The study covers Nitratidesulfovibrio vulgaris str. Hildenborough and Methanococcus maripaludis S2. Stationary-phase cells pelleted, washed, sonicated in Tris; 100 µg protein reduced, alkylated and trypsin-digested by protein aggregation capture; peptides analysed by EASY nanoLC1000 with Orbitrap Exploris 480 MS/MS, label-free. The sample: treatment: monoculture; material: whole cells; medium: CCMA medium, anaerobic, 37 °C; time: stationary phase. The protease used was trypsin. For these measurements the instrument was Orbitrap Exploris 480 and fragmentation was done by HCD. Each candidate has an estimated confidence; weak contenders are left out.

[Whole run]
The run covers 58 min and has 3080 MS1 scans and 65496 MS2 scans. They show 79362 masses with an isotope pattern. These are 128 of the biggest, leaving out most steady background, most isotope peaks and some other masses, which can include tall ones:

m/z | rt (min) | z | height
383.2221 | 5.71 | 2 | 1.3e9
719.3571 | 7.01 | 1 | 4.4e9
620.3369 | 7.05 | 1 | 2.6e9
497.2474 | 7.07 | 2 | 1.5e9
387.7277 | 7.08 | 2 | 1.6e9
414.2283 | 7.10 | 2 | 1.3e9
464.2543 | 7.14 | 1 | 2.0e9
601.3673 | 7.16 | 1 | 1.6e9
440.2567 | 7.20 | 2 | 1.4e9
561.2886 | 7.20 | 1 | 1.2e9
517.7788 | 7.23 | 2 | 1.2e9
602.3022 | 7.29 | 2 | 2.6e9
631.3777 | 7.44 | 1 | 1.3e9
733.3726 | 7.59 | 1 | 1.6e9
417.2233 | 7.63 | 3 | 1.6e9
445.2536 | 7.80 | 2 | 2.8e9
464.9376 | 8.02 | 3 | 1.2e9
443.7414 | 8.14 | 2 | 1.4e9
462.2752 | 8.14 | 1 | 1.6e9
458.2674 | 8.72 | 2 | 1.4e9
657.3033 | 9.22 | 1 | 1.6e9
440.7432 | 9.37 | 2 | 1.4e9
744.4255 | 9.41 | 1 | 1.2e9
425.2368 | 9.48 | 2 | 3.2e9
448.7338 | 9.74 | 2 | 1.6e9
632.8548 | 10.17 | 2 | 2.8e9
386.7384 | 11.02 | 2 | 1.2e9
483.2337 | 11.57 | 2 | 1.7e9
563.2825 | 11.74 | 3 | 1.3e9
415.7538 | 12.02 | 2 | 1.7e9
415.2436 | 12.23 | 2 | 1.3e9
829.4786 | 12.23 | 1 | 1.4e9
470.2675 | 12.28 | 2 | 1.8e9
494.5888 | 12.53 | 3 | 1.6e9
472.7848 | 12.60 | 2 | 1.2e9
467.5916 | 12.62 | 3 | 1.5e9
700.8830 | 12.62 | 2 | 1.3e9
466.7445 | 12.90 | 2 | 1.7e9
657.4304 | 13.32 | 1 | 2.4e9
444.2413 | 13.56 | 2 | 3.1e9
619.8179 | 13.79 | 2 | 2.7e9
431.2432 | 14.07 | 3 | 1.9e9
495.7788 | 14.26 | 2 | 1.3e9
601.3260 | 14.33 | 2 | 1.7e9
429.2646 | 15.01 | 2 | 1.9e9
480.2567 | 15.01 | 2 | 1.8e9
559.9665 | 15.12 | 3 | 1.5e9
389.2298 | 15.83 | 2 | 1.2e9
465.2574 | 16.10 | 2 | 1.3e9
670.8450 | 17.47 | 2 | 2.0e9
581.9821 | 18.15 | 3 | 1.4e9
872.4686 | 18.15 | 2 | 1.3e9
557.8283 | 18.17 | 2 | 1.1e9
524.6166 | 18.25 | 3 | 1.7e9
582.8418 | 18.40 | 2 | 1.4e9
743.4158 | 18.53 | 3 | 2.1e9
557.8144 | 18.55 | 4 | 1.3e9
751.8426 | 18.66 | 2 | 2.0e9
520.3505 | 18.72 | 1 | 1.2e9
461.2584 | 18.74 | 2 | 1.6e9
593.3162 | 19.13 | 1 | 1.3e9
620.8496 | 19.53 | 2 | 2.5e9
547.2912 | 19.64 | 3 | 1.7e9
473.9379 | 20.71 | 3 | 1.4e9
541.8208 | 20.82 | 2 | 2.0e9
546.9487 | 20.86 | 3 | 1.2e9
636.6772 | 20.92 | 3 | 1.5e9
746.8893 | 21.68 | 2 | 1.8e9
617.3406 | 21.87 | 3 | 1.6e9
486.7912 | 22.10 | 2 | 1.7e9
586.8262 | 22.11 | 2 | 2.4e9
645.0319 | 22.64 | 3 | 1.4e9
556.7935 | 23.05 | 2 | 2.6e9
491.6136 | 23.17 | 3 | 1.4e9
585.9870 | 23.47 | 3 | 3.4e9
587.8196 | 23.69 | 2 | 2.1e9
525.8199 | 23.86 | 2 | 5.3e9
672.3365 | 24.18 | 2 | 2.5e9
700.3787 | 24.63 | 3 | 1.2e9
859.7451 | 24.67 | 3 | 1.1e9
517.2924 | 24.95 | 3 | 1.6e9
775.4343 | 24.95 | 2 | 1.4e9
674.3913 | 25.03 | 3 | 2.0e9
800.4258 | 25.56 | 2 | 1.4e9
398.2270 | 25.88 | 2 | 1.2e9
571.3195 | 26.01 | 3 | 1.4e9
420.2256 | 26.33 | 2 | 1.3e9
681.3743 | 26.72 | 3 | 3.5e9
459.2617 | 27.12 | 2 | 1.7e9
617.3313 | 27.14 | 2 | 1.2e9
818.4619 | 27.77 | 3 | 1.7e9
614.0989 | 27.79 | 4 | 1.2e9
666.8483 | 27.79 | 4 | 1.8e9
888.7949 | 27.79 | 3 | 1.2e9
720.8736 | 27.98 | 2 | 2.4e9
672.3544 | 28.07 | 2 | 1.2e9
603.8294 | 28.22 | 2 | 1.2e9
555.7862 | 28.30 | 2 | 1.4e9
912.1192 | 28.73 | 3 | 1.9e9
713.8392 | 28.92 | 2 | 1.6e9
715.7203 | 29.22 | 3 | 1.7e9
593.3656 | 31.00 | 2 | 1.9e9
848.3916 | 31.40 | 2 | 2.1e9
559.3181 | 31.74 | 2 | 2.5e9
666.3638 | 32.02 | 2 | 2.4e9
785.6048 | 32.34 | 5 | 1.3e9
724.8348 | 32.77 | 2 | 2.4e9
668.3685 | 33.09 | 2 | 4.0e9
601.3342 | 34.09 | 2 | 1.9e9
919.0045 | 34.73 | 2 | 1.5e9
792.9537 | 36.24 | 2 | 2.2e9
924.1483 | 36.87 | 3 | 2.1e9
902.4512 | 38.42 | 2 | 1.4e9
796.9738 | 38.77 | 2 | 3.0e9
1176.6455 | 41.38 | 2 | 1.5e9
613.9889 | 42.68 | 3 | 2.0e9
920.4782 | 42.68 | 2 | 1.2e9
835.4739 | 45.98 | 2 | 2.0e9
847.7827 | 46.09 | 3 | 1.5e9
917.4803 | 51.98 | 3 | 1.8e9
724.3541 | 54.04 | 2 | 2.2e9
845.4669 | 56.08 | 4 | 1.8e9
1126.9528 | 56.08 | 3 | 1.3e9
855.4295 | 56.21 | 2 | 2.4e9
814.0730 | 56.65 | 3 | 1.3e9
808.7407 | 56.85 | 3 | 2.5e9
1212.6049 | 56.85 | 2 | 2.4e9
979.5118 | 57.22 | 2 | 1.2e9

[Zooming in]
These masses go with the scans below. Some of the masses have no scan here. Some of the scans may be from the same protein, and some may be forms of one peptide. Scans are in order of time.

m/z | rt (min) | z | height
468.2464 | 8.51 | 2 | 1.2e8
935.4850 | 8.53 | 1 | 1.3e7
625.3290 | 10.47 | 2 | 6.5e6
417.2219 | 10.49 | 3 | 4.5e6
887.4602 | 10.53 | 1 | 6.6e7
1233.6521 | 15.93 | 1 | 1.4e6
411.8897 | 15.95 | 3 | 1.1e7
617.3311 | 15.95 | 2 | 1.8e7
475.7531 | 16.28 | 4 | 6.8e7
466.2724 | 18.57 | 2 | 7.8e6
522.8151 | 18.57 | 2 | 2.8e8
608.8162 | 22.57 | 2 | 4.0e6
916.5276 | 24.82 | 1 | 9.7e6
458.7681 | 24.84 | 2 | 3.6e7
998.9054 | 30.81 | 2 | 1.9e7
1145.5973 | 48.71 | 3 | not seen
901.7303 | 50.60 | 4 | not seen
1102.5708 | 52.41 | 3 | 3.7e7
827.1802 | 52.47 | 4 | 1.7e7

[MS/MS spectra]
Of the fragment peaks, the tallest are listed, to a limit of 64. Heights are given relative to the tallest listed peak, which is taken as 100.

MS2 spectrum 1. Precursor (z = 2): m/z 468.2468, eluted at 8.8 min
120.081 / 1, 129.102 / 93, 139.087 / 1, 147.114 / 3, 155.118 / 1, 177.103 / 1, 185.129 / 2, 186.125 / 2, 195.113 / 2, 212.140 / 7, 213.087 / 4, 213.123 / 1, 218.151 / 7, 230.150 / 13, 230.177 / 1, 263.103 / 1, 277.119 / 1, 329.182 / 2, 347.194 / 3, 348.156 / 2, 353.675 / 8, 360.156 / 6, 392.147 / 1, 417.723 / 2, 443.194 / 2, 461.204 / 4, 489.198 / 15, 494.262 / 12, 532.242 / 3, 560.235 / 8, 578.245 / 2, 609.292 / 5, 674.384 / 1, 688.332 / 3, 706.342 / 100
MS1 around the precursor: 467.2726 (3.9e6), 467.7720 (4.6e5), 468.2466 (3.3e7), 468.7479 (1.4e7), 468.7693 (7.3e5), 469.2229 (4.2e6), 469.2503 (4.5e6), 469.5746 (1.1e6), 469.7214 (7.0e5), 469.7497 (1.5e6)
Ranking:
1. TKPDFEAK | 99%
Source protein: Glyceraldehyde-3-phosphate dehydrogenase (gap, Q6M0E6)
Annotated peaks: y6 at 706.34 | y1-18 at 129.10 | int(PDFE) at 489.20 | b2 at 230.15 | y4 at 494.26 | y6^2 at 353.68 | int(PDFEA) at 560.24 | y2 at 218.15 | b2-18 at 212.14 | int(PDF) at 360.16 | y5 at 609.29 | int(PD) at 213.09 | y1 at 147.11 | y3 at 347.19 | y6-18 at 688.33 | y7^2 at 417.72 | y3-18 at 329.18 | int(FEA) at 348.16 | int(FE) at 277.12 | immonium F at 120.08 | b2-17 at 213.12 | int(DFE) at 392.15 | int(DF) at 263.10

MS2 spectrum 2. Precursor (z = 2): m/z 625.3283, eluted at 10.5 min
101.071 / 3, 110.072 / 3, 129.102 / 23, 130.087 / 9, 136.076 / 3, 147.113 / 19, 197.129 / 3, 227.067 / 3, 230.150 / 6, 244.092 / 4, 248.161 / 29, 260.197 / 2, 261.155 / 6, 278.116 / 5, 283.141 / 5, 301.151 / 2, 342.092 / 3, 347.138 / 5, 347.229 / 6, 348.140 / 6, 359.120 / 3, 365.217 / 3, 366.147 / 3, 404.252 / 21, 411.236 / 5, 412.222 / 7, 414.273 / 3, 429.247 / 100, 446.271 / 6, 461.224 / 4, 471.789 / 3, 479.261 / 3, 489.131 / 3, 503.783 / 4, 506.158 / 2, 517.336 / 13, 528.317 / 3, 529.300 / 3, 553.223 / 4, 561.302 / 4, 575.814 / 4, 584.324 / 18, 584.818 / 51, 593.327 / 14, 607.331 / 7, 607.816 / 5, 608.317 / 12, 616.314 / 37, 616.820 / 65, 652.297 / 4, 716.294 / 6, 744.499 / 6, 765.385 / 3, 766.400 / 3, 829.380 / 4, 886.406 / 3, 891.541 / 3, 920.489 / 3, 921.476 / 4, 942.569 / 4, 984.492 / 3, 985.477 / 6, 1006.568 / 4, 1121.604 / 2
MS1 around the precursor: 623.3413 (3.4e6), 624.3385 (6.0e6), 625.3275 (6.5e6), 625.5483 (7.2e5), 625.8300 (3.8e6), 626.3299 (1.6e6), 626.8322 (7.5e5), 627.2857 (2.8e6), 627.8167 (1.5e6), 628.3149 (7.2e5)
Ranking:
1. QDDM[Oxidation]KVIGVTK | 99%
Source protein: Glyceraldehyde-3-phosphate dehydrogenase (gap, Q6M0E6)
Annotated peaks: parent-17^2 at 616.82 | parent-18^2 at 616.31 | y2 at 248.16 | y1-18 at 129.10 | y4 at 404.25 | y1 at 147.11 | parent-64^2 at 593.33 | y5 at 517.34 | y1-17 at 130.09 | y3 at 347.23 | y2-18 at 230.15 | y7 at 744.50 | b6-17 at 716.29 | y8^2 at 446.27 | b9-17 at 985.48 | b7-17 at 829.38 | y9^2 at 503.78 | b2 at 244.09 | y10^2 at 561.30 | y9-64 at 942.57 | y9 at 1006.57 | b9-18 at 984.49 | a1 at 101.07 | b4-17 at 489.13 | b3-17 at 342.09 | b8-17 at 886.41 | b2-17 at 227.07 | y9-64^2 at 471.79 | y8-64^2 at 414.27 | y10-64^2 at 529.30 | b3 at 359.12 | y8 at 891.54 | b4 at 506.16 | y10 at 1121.60

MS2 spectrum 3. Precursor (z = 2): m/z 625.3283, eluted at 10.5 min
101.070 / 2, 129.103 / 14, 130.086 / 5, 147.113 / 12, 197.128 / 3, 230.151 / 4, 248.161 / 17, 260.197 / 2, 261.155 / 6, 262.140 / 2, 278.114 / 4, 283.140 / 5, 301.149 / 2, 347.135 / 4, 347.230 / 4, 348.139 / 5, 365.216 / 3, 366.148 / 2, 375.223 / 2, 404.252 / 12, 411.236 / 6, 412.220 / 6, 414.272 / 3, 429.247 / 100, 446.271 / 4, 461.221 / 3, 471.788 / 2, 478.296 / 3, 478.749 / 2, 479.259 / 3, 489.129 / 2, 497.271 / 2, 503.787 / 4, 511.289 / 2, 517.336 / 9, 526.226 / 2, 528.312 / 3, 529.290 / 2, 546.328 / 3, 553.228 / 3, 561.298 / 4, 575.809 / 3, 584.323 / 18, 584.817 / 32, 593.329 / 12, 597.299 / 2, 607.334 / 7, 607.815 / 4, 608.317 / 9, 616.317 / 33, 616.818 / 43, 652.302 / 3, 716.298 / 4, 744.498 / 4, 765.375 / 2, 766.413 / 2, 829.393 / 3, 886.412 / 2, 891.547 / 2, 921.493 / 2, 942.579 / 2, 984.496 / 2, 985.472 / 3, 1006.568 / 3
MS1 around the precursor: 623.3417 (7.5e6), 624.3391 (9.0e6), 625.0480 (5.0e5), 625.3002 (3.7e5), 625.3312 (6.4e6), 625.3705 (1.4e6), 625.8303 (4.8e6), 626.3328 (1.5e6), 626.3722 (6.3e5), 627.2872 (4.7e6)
Same precursor as scan 2 and at about the same time. Shared peaks include that scan's y3, y4, y5, y7, y8^2, y9, y9^2 and y10^2.
Ranking:
1. QDDM[Oxidation]KVIGVTK | 99%
Source protein: Glyceraldehyde-3-phosphate dehydrogenase (gap, Q6M0E6)
Annotated peaks: parent-17^2 at 616.82 | parent-18^2 at 616.32 | y2 at 248.16 | y1-18 at 129.10 | y1 at 147.11 | y4 at 404.25 | parent-64^2 at 593.33 | y5 at 517.34 | y1-17 at 130.09 | y3 at 347.23 | y7 at 744.50 | y8^2 at 446.27 | y9^2 at 503.79 | y10^2 at 561.30 | b6-17 at 716.30 | y2-18 at 230.15 | b9-17 at 985.47 | y8-64^2 at 414.27 | y9 at 1006.57 | y9-64^2 at 471.79 | a1 at 101.07 | b4-17 at 489.13

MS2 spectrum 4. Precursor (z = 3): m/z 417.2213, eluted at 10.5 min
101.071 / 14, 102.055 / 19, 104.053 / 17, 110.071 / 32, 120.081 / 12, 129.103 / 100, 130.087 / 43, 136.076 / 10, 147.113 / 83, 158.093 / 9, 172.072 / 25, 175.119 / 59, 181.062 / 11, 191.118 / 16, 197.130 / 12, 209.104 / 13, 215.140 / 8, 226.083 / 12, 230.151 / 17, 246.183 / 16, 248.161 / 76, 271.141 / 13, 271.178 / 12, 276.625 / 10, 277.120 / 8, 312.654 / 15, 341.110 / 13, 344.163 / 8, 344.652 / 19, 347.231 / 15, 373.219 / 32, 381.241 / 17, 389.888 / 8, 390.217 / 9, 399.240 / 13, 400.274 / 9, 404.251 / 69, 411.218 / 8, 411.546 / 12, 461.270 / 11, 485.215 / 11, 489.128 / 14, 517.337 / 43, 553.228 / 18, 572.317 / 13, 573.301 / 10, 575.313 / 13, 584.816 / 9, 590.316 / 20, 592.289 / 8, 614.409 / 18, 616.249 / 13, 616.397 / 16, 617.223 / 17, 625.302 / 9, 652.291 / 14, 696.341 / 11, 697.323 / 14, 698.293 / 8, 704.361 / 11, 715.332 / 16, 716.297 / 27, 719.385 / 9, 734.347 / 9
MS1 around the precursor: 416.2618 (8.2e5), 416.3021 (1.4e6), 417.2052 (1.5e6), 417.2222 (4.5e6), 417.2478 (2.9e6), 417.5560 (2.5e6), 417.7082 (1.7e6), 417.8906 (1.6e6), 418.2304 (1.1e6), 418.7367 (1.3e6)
The same neutral mass as scan 2, at another charge and at about the same time. The peaks in common include that scan's y1, y2, y3, y4 and y5.
Ranking:
1. QDDM[Oxidation]KVIGVTK | 99%
Source protein: Glyceraldehyde-3-phosphate dehydrogenase (gap, Q6M0E6)
Annotated peaks: y1-18 at 129.10 | y1 at 147.11 | y2 at 248.16 | y4 at 404.25 | y1-17 at 130.09 | y5 at 517.34 | b6-17 at 716.30 | y2-18 at 230.15 | b5-17 at 617.22 | immonium M at 104.05 | y3 at 347.23 | b4-17 at 489.13 | a1 at 101.07 | b3-18 at 341.11 | parent-17^3 at 411.55 | b2-18 at 226.08 | parent-18^3 at 411.22

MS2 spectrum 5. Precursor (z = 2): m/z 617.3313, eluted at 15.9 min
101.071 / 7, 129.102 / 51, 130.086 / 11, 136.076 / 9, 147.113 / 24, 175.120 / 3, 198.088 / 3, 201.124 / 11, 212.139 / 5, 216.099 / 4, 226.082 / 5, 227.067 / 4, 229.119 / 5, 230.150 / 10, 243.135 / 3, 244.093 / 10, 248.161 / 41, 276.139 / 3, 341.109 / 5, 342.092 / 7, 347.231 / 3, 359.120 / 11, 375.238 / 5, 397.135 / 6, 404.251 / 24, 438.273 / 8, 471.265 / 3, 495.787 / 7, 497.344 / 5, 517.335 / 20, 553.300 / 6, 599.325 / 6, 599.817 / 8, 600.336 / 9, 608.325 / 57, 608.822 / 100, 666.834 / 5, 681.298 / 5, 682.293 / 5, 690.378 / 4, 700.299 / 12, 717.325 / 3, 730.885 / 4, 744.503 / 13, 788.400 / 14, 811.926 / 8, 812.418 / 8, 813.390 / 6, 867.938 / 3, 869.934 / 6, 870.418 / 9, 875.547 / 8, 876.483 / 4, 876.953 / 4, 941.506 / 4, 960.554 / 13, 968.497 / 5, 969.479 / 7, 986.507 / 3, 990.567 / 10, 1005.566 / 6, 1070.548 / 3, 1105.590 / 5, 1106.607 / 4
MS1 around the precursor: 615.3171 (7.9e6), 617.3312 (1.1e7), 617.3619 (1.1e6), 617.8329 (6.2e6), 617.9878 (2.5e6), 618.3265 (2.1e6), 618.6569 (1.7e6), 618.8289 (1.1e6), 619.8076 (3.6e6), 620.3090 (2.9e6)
Against scan 2, the neutral mass is about 15.99 Da lighter. Shared peaks include that scan's b2, b3, y1, y2, y3, y4, y5 and y7. Shifted by that mass, divided by the ion's charge: scan 2's y8 to 875.55, y8^2 to 438.27, y9 to 990.57, y9^2 to 495.79, y10 to 1105.59.
Ranking:
1. QDDMKVIGVTK | 99%
Source protein: Glyceraldehyde-3-phosphate dehydrogenase (gap, Q6M0E6)
Annotated peaks: parent-17^2 at 608.82 | parent-18^2 at 608.33 | y1-18 at 129.10 | y2 at 248.16 | y4 at 404.25 | y1 at 147.11 | y5 at 517.34 | y7 at 744.50 | b6-17 at 700.30 | y1-17 at 130.09 | int(VT) at 201.12 | b3 at 359.12 | y9 at 990.57 | y2-18 at 230.15 | b2 at 244.09 | y8^2 at 438.27 | y8 at 875.55 | a1 at 101.07 | b3-17 at 342.09 | y9^2 at 495.79 | b9-17 at 969.48 | b7-17 at 813.39 | y10^2 at 553.30 | b9-18 at 968.50 | b3-18 at 341.11 | y10 at 1105.59 | b2-18 at 226.08 | b2-17 at 227.07 | a2 at 216.10 | b6 at 717.33 | b9 at 986.51 | y3 at 347.23

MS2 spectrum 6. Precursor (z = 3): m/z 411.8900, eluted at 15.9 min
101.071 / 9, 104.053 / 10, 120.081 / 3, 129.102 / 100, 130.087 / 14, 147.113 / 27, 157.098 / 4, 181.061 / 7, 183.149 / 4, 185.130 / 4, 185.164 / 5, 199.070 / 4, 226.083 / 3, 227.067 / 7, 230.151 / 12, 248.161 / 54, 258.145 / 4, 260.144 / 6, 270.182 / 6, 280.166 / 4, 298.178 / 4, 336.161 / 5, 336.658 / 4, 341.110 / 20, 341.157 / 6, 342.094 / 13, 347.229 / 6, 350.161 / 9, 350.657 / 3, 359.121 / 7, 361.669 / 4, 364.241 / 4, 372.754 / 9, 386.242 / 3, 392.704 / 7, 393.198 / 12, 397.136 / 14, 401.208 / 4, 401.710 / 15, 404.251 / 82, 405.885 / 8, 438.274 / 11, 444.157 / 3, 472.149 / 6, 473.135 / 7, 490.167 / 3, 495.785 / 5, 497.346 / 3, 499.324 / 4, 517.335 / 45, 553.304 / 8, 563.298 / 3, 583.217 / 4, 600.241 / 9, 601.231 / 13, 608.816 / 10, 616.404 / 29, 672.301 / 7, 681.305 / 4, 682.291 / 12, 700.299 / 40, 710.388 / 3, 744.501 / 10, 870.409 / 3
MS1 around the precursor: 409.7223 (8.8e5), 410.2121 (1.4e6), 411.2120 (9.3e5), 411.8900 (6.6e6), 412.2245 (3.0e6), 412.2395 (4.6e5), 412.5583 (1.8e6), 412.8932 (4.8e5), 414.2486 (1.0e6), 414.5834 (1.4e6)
Same neutral mass as scan 5, in a different charge state and at about the same time. Recurring here: scan 5's y2, y3, y4, y5, y7, y8^2, y9^2 and y10^2.
Ranking:
1. QDDMKVIGVTK | 99%
Source protein: Glyceraldehyde-3-phosphate dehydrogenase (gap, Q6M0E6)
Annotated peaks: y1-18 at 129.10 | y4 at 404.25 | y2 at 248.16 | y5 at 517.34 | b6-17 at 700.30 | y6 at 616.40 | y1 at 147.11 | b3-18 at 341.11 | y1-17 at 130.09 | b3-17 at 342.09 | b5-17 at 601.23 | y2-18 at 230.15 | y8^2 at 438.27 | immonium M at 104.05 | y7 at 744.50 | y7^2 at 372.75 | b5-18 at 600.24 | b6-18^2 at 350.16 | a1 at 101.07 | parent-18^3 at 405.89 | y10^2 at 553.30 | b3 at 359.12 | b2-17 at 227.07 | b4-17 at 473.14 | b4-18 at 472.15 | y3 at 347.23 | int(MK) at 260.14 | int(VIG) at 270.18 | y9^2 at 495.79 | int(GVT) at 258.15 | y5-18 at 499.32 | int(GV) at 157.10 | y7-17^2 at 364.24 | y4-18 at 386.24 | b2-18 at 226.08 | b8-17 at 870.41

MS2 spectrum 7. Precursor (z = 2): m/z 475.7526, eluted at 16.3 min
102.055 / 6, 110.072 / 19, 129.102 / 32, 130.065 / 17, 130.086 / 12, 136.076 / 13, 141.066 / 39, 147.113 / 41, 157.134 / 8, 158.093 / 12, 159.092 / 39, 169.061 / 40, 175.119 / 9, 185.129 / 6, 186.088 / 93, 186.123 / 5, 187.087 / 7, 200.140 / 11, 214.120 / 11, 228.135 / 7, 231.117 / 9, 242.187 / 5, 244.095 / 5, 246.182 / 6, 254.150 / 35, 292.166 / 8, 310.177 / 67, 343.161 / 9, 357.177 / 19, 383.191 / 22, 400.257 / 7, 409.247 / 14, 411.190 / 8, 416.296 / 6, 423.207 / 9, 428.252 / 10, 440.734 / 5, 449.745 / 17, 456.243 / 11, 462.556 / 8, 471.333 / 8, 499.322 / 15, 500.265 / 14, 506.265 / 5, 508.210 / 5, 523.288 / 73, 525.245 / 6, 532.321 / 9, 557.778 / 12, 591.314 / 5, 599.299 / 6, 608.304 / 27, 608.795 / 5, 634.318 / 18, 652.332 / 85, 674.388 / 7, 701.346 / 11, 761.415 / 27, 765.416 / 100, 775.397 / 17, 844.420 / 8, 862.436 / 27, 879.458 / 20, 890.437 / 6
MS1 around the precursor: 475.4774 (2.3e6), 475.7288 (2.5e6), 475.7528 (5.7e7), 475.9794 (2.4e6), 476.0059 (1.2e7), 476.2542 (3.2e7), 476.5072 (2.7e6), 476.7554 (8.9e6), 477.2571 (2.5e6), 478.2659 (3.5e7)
Ranking:
1. ANLENVYK | 99%
Source protein: Glyceraldehyde-3-phosphate dehydrogenase (gap, Q6M0E6)
Annotated peaks: y6 at 765.42 | b2 at 186.09 | y5 at 652.33 | y4 at 523.29 | y2 at 310.18 | y1 at 147.11 | b2-17 at 169.06 | y1-18 at 129.10 | y7-17 at 862.44 | y7 at 879.46 | int(NLE) at 357.18 | y5-18 at 634.32 | y3 at 409.25 | immonium Y at 136.08 | y1-17 at 130.09 | a2 at 158.09 | int(NV) at 214.12 | int(LENV) at 456.24 | int(NL-28) at 200.14 | int(ENV) at 343.16 | b4-17 at 411.19 | y2-18 at 292.17 | int(NL) at 228.14 | immonium E at 102.06 | int(NV-28) at 186.12 | int(EN) at 244.10 | y4-17 at 506.27
Probably mixed in: KLTGVWTDTHSEELKR (4+), giving y1 at 175.12 | b2 at 242.19 | b4 at 400.26 | y3 at 416.30 | b5 at 499.32 | y5 at 674.39 | y6 at 761.42

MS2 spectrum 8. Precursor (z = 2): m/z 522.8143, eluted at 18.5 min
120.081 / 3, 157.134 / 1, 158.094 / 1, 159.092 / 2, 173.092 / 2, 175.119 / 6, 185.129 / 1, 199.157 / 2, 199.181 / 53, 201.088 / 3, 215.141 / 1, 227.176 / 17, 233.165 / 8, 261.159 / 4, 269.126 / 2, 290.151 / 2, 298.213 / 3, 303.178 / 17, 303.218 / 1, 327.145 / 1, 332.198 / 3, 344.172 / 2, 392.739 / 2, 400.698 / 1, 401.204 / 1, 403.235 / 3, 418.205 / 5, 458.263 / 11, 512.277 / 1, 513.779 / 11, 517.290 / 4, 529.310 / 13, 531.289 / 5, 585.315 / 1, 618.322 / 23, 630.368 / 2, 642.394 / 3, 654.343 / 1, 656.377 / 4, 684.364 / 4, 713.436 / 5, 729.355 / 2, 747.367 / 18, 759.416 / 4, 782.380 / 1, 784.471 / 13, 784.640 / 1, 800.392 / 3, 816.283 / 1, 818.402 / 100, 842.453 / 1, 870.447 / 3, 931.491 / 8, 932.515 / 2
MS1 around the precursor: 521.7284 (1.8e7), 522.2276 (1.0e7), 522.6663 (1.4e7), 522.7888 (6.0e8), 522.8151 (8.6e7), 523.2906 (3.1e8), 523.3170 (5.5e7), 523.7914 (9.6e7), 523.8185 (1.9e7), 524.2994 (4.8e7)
Ranking:
1. LFAAIPERK | 99%
Source protein: Glyceraldehyde-3-phosphate dehydrogenase (gap, Q6M0E6)
Annotated peaks: y7 at 784.47 | y4 at 529.31 | a2 at 233.17 | y6 at 713.44 | b2 at 261.16 | y5 at 642.39 | immonium F at 120.08 | b3 at 332.20 | b4 at 403.24 | y7^2 at 392.74 | y2 at 303.22 | y4-17 at 512.28
Probably mixed in: LIAESIDGAR (2+), giving y1 at 175.12 | b2 at 227.18 | b3 at 298.21 | y3 at 303.18 | y4 at 418.21 | y5 at 531.29 | y6 at 618.32 | y7 at 747.37 | y8 at 818.40 | y9 at 931.49

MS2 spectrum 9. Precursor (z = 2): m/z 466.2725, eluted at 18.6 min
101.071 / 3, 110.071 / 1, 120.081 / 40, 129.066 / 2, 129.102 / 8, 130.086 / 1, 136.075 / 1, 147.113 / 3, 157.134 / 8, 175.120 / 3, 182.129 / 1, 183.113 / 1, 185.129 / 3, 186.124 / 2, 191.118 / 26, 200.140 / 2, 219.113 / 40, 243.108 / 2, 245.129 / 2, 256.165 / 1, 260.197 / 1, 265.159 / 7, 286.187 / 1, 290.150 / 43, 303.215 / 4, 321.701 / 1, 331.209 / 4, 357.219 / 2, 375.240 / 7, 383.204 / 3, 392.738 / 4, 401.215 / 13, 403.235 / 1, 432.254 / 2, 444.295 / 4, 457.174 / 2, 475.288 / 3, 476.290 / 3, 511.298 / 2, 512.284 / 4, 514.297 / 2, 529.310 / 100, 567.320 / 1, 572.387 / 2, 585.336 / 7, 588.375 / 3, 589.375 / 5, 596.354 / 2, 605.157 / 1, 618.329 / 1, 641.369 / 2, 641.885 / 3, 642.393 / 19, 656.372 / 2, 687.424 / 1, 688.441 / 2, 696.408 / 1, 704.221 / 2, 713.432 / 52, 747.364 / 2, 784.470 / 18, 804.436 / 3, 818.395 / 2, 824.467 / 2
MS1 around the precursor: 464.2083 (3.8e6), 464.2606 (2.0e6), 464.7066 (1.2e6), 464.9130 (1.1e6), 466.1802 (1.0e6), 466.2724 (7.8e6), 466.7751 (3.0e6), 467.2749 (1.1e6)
Relative to scan 8, the neutral mass is about 113.08 Da lighter. The two peak together, so the shorter may have broken off the longer in the ion source. Recurring here: that scan's y2, y4, y5, y6, y7 and y7^2. Moved by the same mass: that scan's b3 to 219.11 (b2 here), b4 to 290.15 (b3 here).
Ranking:
1. FAAIPERK | 99%
Source protein: Glyceraldehyde-3-phosphate dehydrogenase (gap, Q6M0E6)
Annotated peaks: y4 at 529.31 | y6 at 713.43 | b3 at 290.15 | immonium F at 120.08 | b2 at 219.11 | a2 at 191.12 | y5 at 642.39 | y7 at 784.47 | int(AI-28) at 157.13 | y1-18 at 129.10 | y4^2 at 265.16 | a4 at 375.24 | y4-17 at 512.28 | y7^2 at 392.74 | y2 at 303.22 | int(AI) at 185.13 | y1 at 147.11 | int(PER) at 383.20 | y6^2 at 357.22 | y3 at 432.25 | y4-18 at 511.30 | y5^2 at 321.70 | y6-17 at 696.41 | y2-17 at 286.19 | y1-17 at 130.09 | int(AAI) at 256.17 | b4 at 403.24

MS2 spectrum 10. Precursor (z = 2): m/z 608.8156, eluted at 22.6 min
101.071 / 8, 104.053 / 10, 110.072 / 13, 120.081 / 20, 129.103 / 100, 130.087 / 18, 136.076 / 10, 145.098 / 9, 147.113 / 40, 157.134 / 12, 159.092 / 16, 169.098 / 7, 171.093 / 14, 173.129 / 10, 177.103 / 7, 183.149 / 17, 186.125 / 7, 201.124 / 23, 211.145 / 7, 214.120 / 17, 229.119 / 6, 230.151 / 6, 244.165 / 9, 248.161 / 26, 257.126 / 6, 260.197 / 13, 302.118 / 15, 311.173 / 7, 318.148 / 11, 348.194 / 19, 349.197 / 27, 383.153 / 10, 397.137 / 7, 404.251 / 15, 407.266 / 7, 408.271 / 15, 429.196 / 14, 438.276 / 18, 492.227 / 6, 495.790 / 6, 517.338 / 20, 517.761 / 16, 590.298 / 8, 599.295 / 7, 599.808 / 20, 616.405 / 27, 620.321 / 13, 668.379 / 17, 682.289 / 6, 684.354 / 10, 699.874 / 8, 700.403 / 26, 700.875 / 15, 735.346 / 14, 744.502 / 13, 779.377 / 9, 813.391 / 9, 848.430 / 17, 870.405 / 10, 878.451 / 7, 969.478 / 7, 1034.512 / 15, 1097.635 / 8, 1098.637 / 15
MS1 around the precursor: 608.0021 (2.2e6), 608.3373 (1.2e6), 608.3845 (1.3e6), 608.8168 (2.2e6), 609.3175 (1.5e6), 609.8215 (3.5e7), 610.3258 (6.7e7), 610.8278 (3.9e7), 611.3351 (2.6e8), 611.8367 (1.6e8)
Against scan 5, the neutral mass is about 17.03 Da lighter. Recurring here: that scan's y1, y2, y4, y5, y7, y8^2 and y9^2. Moved by the same mass: scan 5's b9 to 969.48.
Ranking:
1. [Gln->pyro-Glu]-QDDMKVIGVTK | 99%
Source protein: Glyceraldehyde-3-phosphate dehydrogenase (gap, Q6M0E6)
Annotated peaks: y1-18 at 129.10 | y1 at 147.11 | y6 at 616.41 | y2 at 248.16 | parent-18^2 at 599.81 | y5 at 517.34 | y8^2 at 438.28 | y1-17 at 130.09 | y4 at 404.25 | y7 at 744.50 | b8 at 870.41 | immonium M at 104.05 | b7 at 813.39 | immonium Q at 101.07 | b9 at 969.48 | y2-18 at 230.15 | y9^2 at 495.79 | b6-18 at 682.29

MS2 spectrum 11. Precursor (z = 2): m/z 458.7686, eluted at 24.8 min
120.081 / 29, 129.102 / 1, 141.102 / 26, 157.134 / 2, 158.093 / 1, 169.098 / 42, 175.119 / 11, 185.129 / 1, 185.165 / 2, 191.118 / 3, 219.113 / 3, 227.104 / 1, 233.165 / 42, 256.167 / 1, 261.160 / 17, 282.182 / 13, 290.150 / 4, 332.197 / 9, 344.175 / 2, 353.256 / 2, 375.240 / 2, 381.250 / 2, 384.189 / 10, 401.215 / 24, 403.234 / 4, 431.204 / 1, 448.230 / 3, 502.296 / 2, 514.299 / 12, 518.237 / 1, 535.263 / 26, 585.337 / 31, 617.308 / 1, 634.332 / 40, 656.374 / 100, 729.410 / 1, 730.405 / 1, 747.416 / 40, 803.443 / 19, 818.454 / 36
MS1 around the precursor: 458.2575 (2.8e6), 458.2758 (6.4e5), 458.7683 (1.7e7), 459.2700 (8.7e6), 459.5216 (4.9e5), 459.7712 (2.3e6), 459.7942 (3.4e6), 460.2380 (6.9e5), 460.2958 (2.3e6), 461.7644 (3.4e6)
Relative to scan 8, the neutral mass is about 128.09 Da lighter. Shared peaks include that scan's b2, b3 and b4. Shifted by that mass: scan 8's y4 to 401.22 (y3 here), y5 to 514.30 (y4 here), y6 to 585.34 (y5 here), y7 to 656.37 (y6 here).
Ranking:
1. LFAAIPER | 99%
Source protein: Glyceraldehyde-3-phosphate dehydrogenase (gap, Q6M0E6)
Annotated peaks: y6 at 656.37 | a2 at 233.17 | y5 at 585.34 | immonium F at 120.08 | y3 at 401.22 | y7 at 803.44 | b2 at 261.16 | int(AIP) at 282.18 | y4 at 514.30 | y1 at 175.12 | y3-17 at 384.19 | b3 at 332.20 | int(FAA) at 290.15 | b4 at 403.23 | int(FA) at 219.11 | int(FA-28) at 191.12 | a4 at 375.24 | int(AI-28) at 157.13 | int(AI) at 185.13 | int(AAI) at 256.17 | int(PE) at 227.10 | y1-17 at 158.09

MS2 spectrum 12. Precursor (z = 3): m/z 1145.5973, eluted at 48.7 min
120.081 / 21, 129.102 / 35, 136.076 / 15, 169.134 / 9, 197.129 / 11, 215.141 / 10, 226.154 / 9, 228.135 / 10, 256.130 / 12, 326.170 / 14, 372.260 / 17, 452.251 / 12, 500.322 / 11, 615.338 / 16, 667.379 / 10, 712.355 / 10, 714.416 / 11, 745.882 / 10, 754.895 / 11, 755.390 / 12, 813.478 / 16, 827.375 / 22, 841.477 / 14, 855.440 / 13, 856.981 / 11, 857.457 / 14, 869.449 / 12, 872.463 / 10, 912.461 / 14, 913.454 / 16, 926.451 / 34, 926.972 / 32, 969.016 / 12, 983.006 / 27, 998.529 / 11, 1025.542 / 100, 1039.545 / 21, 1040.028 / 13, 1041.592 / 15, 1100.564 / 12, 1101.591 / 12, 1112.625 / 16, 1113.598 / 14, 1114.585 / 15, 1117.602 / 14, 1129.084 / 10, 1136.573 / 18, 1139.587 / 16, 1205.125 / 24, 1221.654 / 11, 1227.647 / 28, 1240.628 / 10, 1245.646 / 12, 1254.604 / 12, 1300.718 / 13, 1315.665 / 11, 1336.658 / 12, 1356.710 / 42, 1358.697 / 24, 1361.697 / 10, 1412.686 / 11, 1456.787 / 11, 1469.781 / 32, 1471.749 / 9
Ranking:
1. KHLFEEAGIPVEGTLDDIIEDADIVVDGAPKK via the M+1 peak | 95%
Source protein: Glyceraldehyde-3-phosphate dehydrogenase (gap, Q6M0E6)
Annotated peaks: b9 at 1025.54 | y13 at 1356.71 | y1-18 at 129.10 | b17^2 at 926.45 | y14 at 1469.78 | y12 at 1227.65 | b18^2 at 983.01 | y23^2 at 1205.13 | immonium F at 120.08 | b19^2 at 1039.55 | y3 at 372.26 | y11 at 1112.63 | y8 at 813.48 | y6 at 615.34 | parent-17^3 at 1139.59 | y10 at 1041.59 | b8 at 912.46 | int(PVE) at 326.17 | b7 at 855.44 | b23^2 at 1254.60 | y5 at 500.32 | int(PV) at 197.13 | b14^2 at 754.90 | b11 at 1221.65 | y7 at 714.42 | int(TL) at 215.14 | b14-18^2 at 745.88 | int(PV-28) at 169.13 | int(PK) at 226.15

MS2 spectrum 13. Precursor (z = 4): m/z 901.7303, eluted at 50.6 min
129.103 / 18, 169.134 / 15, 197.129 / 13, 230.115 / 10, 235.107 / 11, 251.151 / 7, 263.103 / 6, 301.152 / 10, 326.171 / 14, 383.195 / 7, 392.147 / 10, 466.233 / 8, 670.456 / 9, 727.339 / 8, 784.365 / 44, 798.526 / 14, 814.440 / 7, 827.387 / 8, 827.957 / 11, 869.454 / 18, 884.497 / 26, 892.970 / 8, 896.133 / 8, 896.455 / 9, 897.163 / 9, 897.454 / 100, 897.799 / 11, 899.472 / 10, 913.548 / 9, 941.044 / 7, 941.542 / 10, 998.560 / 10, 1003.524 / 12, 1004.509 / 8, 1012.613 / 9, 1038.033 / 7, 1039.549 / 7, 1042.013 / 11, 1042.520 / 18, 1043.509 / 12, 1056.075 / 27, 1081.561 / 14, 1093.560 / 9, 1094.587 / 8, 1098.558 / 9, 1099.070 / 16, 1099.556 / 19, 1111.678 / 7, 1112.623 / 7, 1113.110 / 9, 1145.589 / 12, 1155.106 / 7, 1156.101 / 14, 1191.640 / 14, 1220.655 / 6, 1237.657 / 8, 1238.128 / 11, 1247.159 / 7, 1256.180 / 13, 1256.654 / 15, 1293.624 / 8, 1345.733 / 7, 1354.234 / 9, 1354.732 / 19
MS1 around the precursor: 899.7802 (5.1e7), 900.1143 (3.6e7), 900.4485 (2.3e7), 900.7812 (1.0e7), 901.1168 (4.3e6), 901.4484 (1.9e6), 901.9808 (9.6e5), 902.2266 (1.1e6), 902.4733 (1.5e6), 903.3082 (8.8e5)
Ranking:
1. HLFEEAGIPVEGTLDDIIEDADIVVDGAPKKIGK | 95%
Source protein: Glyceraldehyde-3-phosphate dehydrogenase (gap, Q6M0E6)
Annotated peaks: b8 at 897.45 | b7 at 784.37 | y20^2 at 1056.08 | y17^2 at 884.50 | y26^2 13C at 1354.73 | y1-18 at 129.10 | a8 at 869.45 | int(PV-28) at 169.13 | y23^2 at 1191.64 | int(PVE) at 326.17 | y8 at 798.53 | int(PV) at 197.13 | y24^2 at 1256.18 | y16^2 at 827.96 | y19^2 at 998.56 | y18^2 13C at 941.54 | y10 at 1012.61 | y6 at 670.46 | y26^2 at 1354.23 | y9 at 913.55 | b10 at 1093.56 | b6 at 727.34 | y21^2 at 1112.62 | int(PVEG) at 383.20 | y11 at 1111.68 | y18^2 at 941.04 | b2 at 251.15 | y24-18^2 at 1247.16 | y26-17^2 at 1345.73

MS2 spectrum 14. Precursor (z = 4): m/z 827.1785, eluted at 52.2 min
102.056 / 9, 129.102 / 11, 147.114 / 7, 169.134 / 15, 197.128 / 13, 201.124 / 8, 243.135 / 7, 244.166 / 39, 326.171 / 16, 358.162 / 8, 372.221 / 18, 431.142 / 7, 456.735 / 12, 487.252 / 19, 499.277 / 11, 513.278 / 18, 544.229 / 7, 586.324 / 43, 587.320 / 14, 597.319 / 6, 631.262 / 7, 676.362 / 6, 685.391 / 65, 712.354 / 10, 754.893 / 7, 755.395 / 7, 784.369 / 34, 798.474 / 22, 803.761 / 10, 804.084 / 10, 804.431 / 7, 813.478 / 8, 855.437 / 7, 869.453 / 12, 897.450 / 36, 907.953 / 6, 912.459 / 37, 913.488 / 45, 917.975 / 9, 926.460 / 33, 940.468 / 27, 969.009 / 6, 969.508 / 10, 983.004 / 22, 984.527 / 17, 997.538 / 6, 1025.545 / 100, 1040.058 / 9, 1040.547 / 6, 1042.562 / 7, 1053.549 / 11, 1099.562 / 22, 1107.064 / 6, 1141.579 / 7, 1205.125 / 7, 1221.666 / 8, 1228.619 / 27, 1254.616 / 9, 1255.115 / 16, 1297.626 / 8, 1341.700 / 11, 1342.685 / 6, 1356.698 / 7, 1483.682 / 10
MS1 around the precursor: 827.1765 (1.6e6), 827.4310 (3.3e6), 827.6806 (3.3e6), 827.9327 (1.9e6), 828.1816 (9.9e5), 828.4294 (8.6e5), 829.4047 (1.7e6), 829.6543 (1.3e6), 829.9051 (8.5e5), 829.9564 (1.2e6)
Ranking:
1. KHLFEEAGIPVEGTLDDIIEDADIVVDGAPK | 95%
Source protein: Glyceraldehyde-3-phosphate dehydrogenase (gap, Q6M0E6)
Annotated peaks: b9 at 1025.55 | y7 at 685.39 | y9 at 913.49 | y6 at 586.32 | y2 at 244.17 | b8 at 912.46 | b17^2 at 926.46 | y12 at 1228.62 | y8 at 798.47 | y11 at 1099.56 | b18^2 at 983.00 | y5 at 487.25 | y4 at 372.22 | b9^2 at 513.28 | y10 at 984.53 | b23^2 13C at 1255.12 | int(PVE) at 326.17 | int(PV-28) at 169.13 | int(PV) at 197.13 | b8^2 at 456.74 | y13 at 1341.70 | y1-18 at 129.10 | immonium E at 102.06 | b23^2 at 1254.62 | int(IED) at 358.16 | b11 at 1221.67 | int(EDAD) at 431.14 | b14^2 13C at 755.40 | b7 at 855.44 | int(IE) at 243.14 | y1 at 147.11 | b14^2 at 754.89

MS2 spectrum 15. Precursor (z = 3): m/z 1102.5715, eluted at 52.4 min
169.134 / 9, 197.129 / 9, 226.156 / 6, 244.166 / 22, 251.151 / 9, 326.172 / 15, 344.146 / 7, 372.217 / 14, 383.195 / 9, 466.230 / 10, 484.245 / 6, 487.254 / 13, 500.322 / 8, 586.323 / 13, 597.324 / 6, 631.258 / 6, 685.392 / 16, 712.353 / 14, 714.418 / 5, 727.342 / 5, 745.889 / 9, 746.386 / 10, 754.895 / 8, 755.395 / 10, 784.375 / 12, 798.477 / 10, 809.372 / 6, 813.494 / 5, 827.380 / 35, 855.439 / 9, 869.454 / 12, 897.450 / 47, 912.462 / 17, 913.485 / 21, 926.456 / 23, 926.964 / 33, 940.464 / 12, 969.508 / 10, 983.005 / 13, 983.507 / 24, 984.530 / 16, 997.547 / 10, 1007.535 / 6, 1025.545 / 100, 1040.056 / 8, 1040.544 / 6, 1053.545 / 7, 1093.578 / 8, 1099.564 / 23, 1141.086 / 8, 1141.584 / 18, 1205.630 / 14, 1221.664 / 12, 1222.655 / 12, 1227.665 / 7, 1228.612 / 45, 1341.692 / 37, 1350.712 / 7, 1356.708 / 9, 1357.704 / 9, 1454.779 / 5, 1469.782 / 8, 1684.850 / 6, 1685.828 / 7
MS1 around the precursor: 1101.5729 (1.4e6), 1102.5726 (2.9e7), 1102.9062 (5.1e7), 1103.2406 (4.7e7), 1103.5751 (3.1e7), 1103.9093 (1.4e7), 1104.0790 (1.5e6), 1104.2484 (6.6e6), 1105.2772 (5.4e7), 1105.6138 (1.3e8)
The same neutral mass as scan 14, at another charge and at about the same time. Shared peaks include scan 14's y5, y6, y7, y8, y10, y11, y12 and y13.
Ranking:
1. KHLFEEAGIPVEGTLDDIIEDADIVVDGAPK | 98%
Source protein: Glyceraldehyde-3-phosphate dehydrogenase (gap, Q6M0E6)
Annotated peaks: b9 at 1025.55 | y12 at 1228.61 | y13 at 1341.69 | b17^2 13C at 926.96 | b18^2 13C at 983.51 | b17^2 at 926.46 | y11 at 1099.56 | y2 at 244.17 | y22^2 13C at 1141.58 | b8 at 912.46 | y10 at 984.53 | y7 at 685.39 | int(PVE) at 326.17 | b18^2 at 983.01 | y5 at 487.25 | y6 at 586.32 | b11 at 1221.66 | b14-17^2 at 746.39 | b14^2 13C at 755.40 | y8 at 798.48 | a9 at 997.55 | int(PV) at 197.13 | int(HL) at 251.15 | int(PVEG) at 383.20 | int(PV-28) at 169.13 | b7 at 855.44 | b14-18^2 at 745.89 | b14^2 at 754.90 | y22^2 at 1141.09 | b12 at 1350.71 | int(LDD) at 344.15 | int(PVEGT) at 484.25 | y16 at 1684.85 | y2-18 at 226.16 | b9-18 at 1007.54 | int(PVEGTL) at 597.32 | y14 at 1454.78

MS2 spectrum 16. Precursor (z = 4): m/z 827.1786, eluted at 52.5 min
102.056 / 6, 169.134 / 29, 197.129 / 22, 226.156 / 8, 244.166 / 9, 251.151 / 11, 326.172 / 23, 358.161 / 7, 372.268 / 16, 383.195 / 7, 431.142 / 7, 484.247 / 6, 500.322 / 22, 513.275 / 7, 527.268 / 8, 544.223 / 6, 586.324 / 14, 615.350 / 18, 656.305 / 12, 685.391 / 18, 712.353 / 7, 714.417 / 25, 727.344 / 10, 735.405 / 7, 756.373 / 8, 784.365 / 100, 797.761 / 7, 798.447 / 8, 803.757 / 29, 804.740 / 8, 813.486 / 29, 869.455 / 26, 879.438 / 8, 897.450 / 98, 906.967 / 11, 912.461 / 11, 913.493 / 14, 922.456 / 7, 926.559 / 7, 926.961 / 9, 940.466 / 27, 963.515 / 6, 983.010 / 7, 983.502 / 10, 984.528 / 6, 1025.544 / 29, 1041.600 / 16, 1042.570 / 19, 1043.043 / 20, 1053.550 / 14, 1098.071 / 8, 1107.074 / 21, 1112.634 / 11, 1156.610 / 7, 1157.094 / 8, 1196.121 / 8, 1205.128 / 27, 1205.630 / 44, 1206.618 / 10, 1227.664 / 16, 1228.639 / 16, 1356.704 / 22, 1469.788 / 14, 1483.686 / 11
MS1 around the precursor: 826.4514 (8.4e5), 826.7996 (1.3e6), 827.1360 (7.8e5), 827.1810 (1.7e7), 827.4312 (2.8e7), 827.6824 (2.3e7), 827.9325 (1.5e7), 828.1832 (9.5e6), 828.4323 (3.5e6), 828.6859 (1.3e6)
Against scan 13, the neutral mass is about 298.21 Da lighter. The peaks in common include that scan's b2, b6, b7 and b8. Moved by the same mass, divided by the ion's charge: that scan's y8 to 500.32 (y5 here), y9 to 615.35 (y6 here), y10 to 714.42 (y7 here), y11 to 813.49 (y8 here), y17^2 to 735.41 (y14^2 here).
Ranking:
1. HLFEEAGIPVEGTLDDIIEDADIVVDGAPKK | 55%
2. HLFEEAGIPVEGTLEDVIEDADIVVDGAPKK | 45%
Source protein: Glyceraldehyde-3-phosphate dehydrogenase (gap, Q6M0E6), if the peptide is right
Annotated peaks for the first candidate: b7 at 784.37 | b8 at 897.45 | y23^2 13C at 1205.63 | int(PV-28) at 169.13 | y8 at 813.49 | y23^3 at 803.76 | y23^2 at 1205.13 | a8 at 869.46 | y7 at 714.42 | int(PVE) at 326.17 | y13 at 1356.70 | y5 at 500.32 | int(PV) at 197.13 | y21^2 at 1107.07 | y6 at 615.35 | y3 at 372.27 | y12 at 1227.66 | y10 at 1041.60 | y14 at 1469.79 | b5 at 656.31 | y11 at 1112.63 | b2 at 251.15 | y17^2 at 906.97 | b6 at 727.34 | int(PK) at 226.16 | b8-18 at 879.44 | b4 at 527.27 | y21-18^2 at 1098.07 | a7 at 756.37 | y23-18^2 at 1196.12 | y9 at 926.56 | y22^2 at 1156.61 | y14^2 at 735.41 | int(PVEG) at 383.20 | int(EDAD) at 431.14 | int(IED) at 358.16 | y18^2 at 963.52 | immonium E at 102.06

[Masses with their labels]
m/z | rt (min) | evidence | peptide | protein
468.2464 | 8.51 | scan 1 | TKPDFEAK | gap
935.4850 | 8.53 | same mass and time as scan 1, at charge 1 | TKPDFEAK | gap
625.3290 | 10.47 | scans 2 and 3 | QDDM[Oxidation]KVIGVTK | gap
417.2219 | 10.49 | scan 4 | QDDM[Oxidation]KVIGVTK | gap
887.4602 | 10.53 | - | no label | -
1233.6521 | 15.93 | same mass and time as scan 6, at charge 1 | QDDMKVIGVTK | gap
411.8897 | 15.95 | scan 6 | QDDMKVIGVTK | gap
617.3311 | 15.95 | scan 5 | QDDMKVIGVTK | gap
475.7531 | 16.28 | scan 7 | ANLENVYK | gap
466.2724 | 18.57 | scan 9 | FAAIPERK | gap
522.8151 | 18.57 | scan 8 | LFAAIPERK | gap
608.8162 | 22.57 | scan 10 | [Gln->pyro-Glu]-QDDMKVIGVTK | gap
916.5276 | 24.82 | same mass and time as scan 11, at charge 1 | LFAAIPER | gap
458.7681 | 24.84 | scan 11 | LFAAIPER | gap
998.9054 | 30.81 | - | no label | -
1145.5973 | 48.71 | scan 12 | KHLFEEAGIPVEGTLDDIIEDADIVVDGAPKK via the M+1 peak | gap
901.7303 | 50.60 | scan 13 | HLFEEAGIPVEGTLDDIIEDADIVVDGAPKKIGK | gap
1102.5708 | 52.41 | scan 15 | KHLFEEAGIPVEGTLDDIIEDADIVVDGAPK | gap
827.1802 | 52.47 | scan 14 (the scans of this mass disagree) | KHLFEEAGIPVEGTLDDIIEDADIVVDGAPK | gap

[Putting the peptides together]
- Scans 1, 2, 3, 4, 5, 6, 7, 8, 9, 10, 11, 12, 13, 14 and 15: 9 peptides of Glyceraldehyde-3-phosphate dehydrogenase (gap, Q6M0E6). These scans cover residues 23-41 and 50-100 of its 340 residues. Scan 16 may belong here too.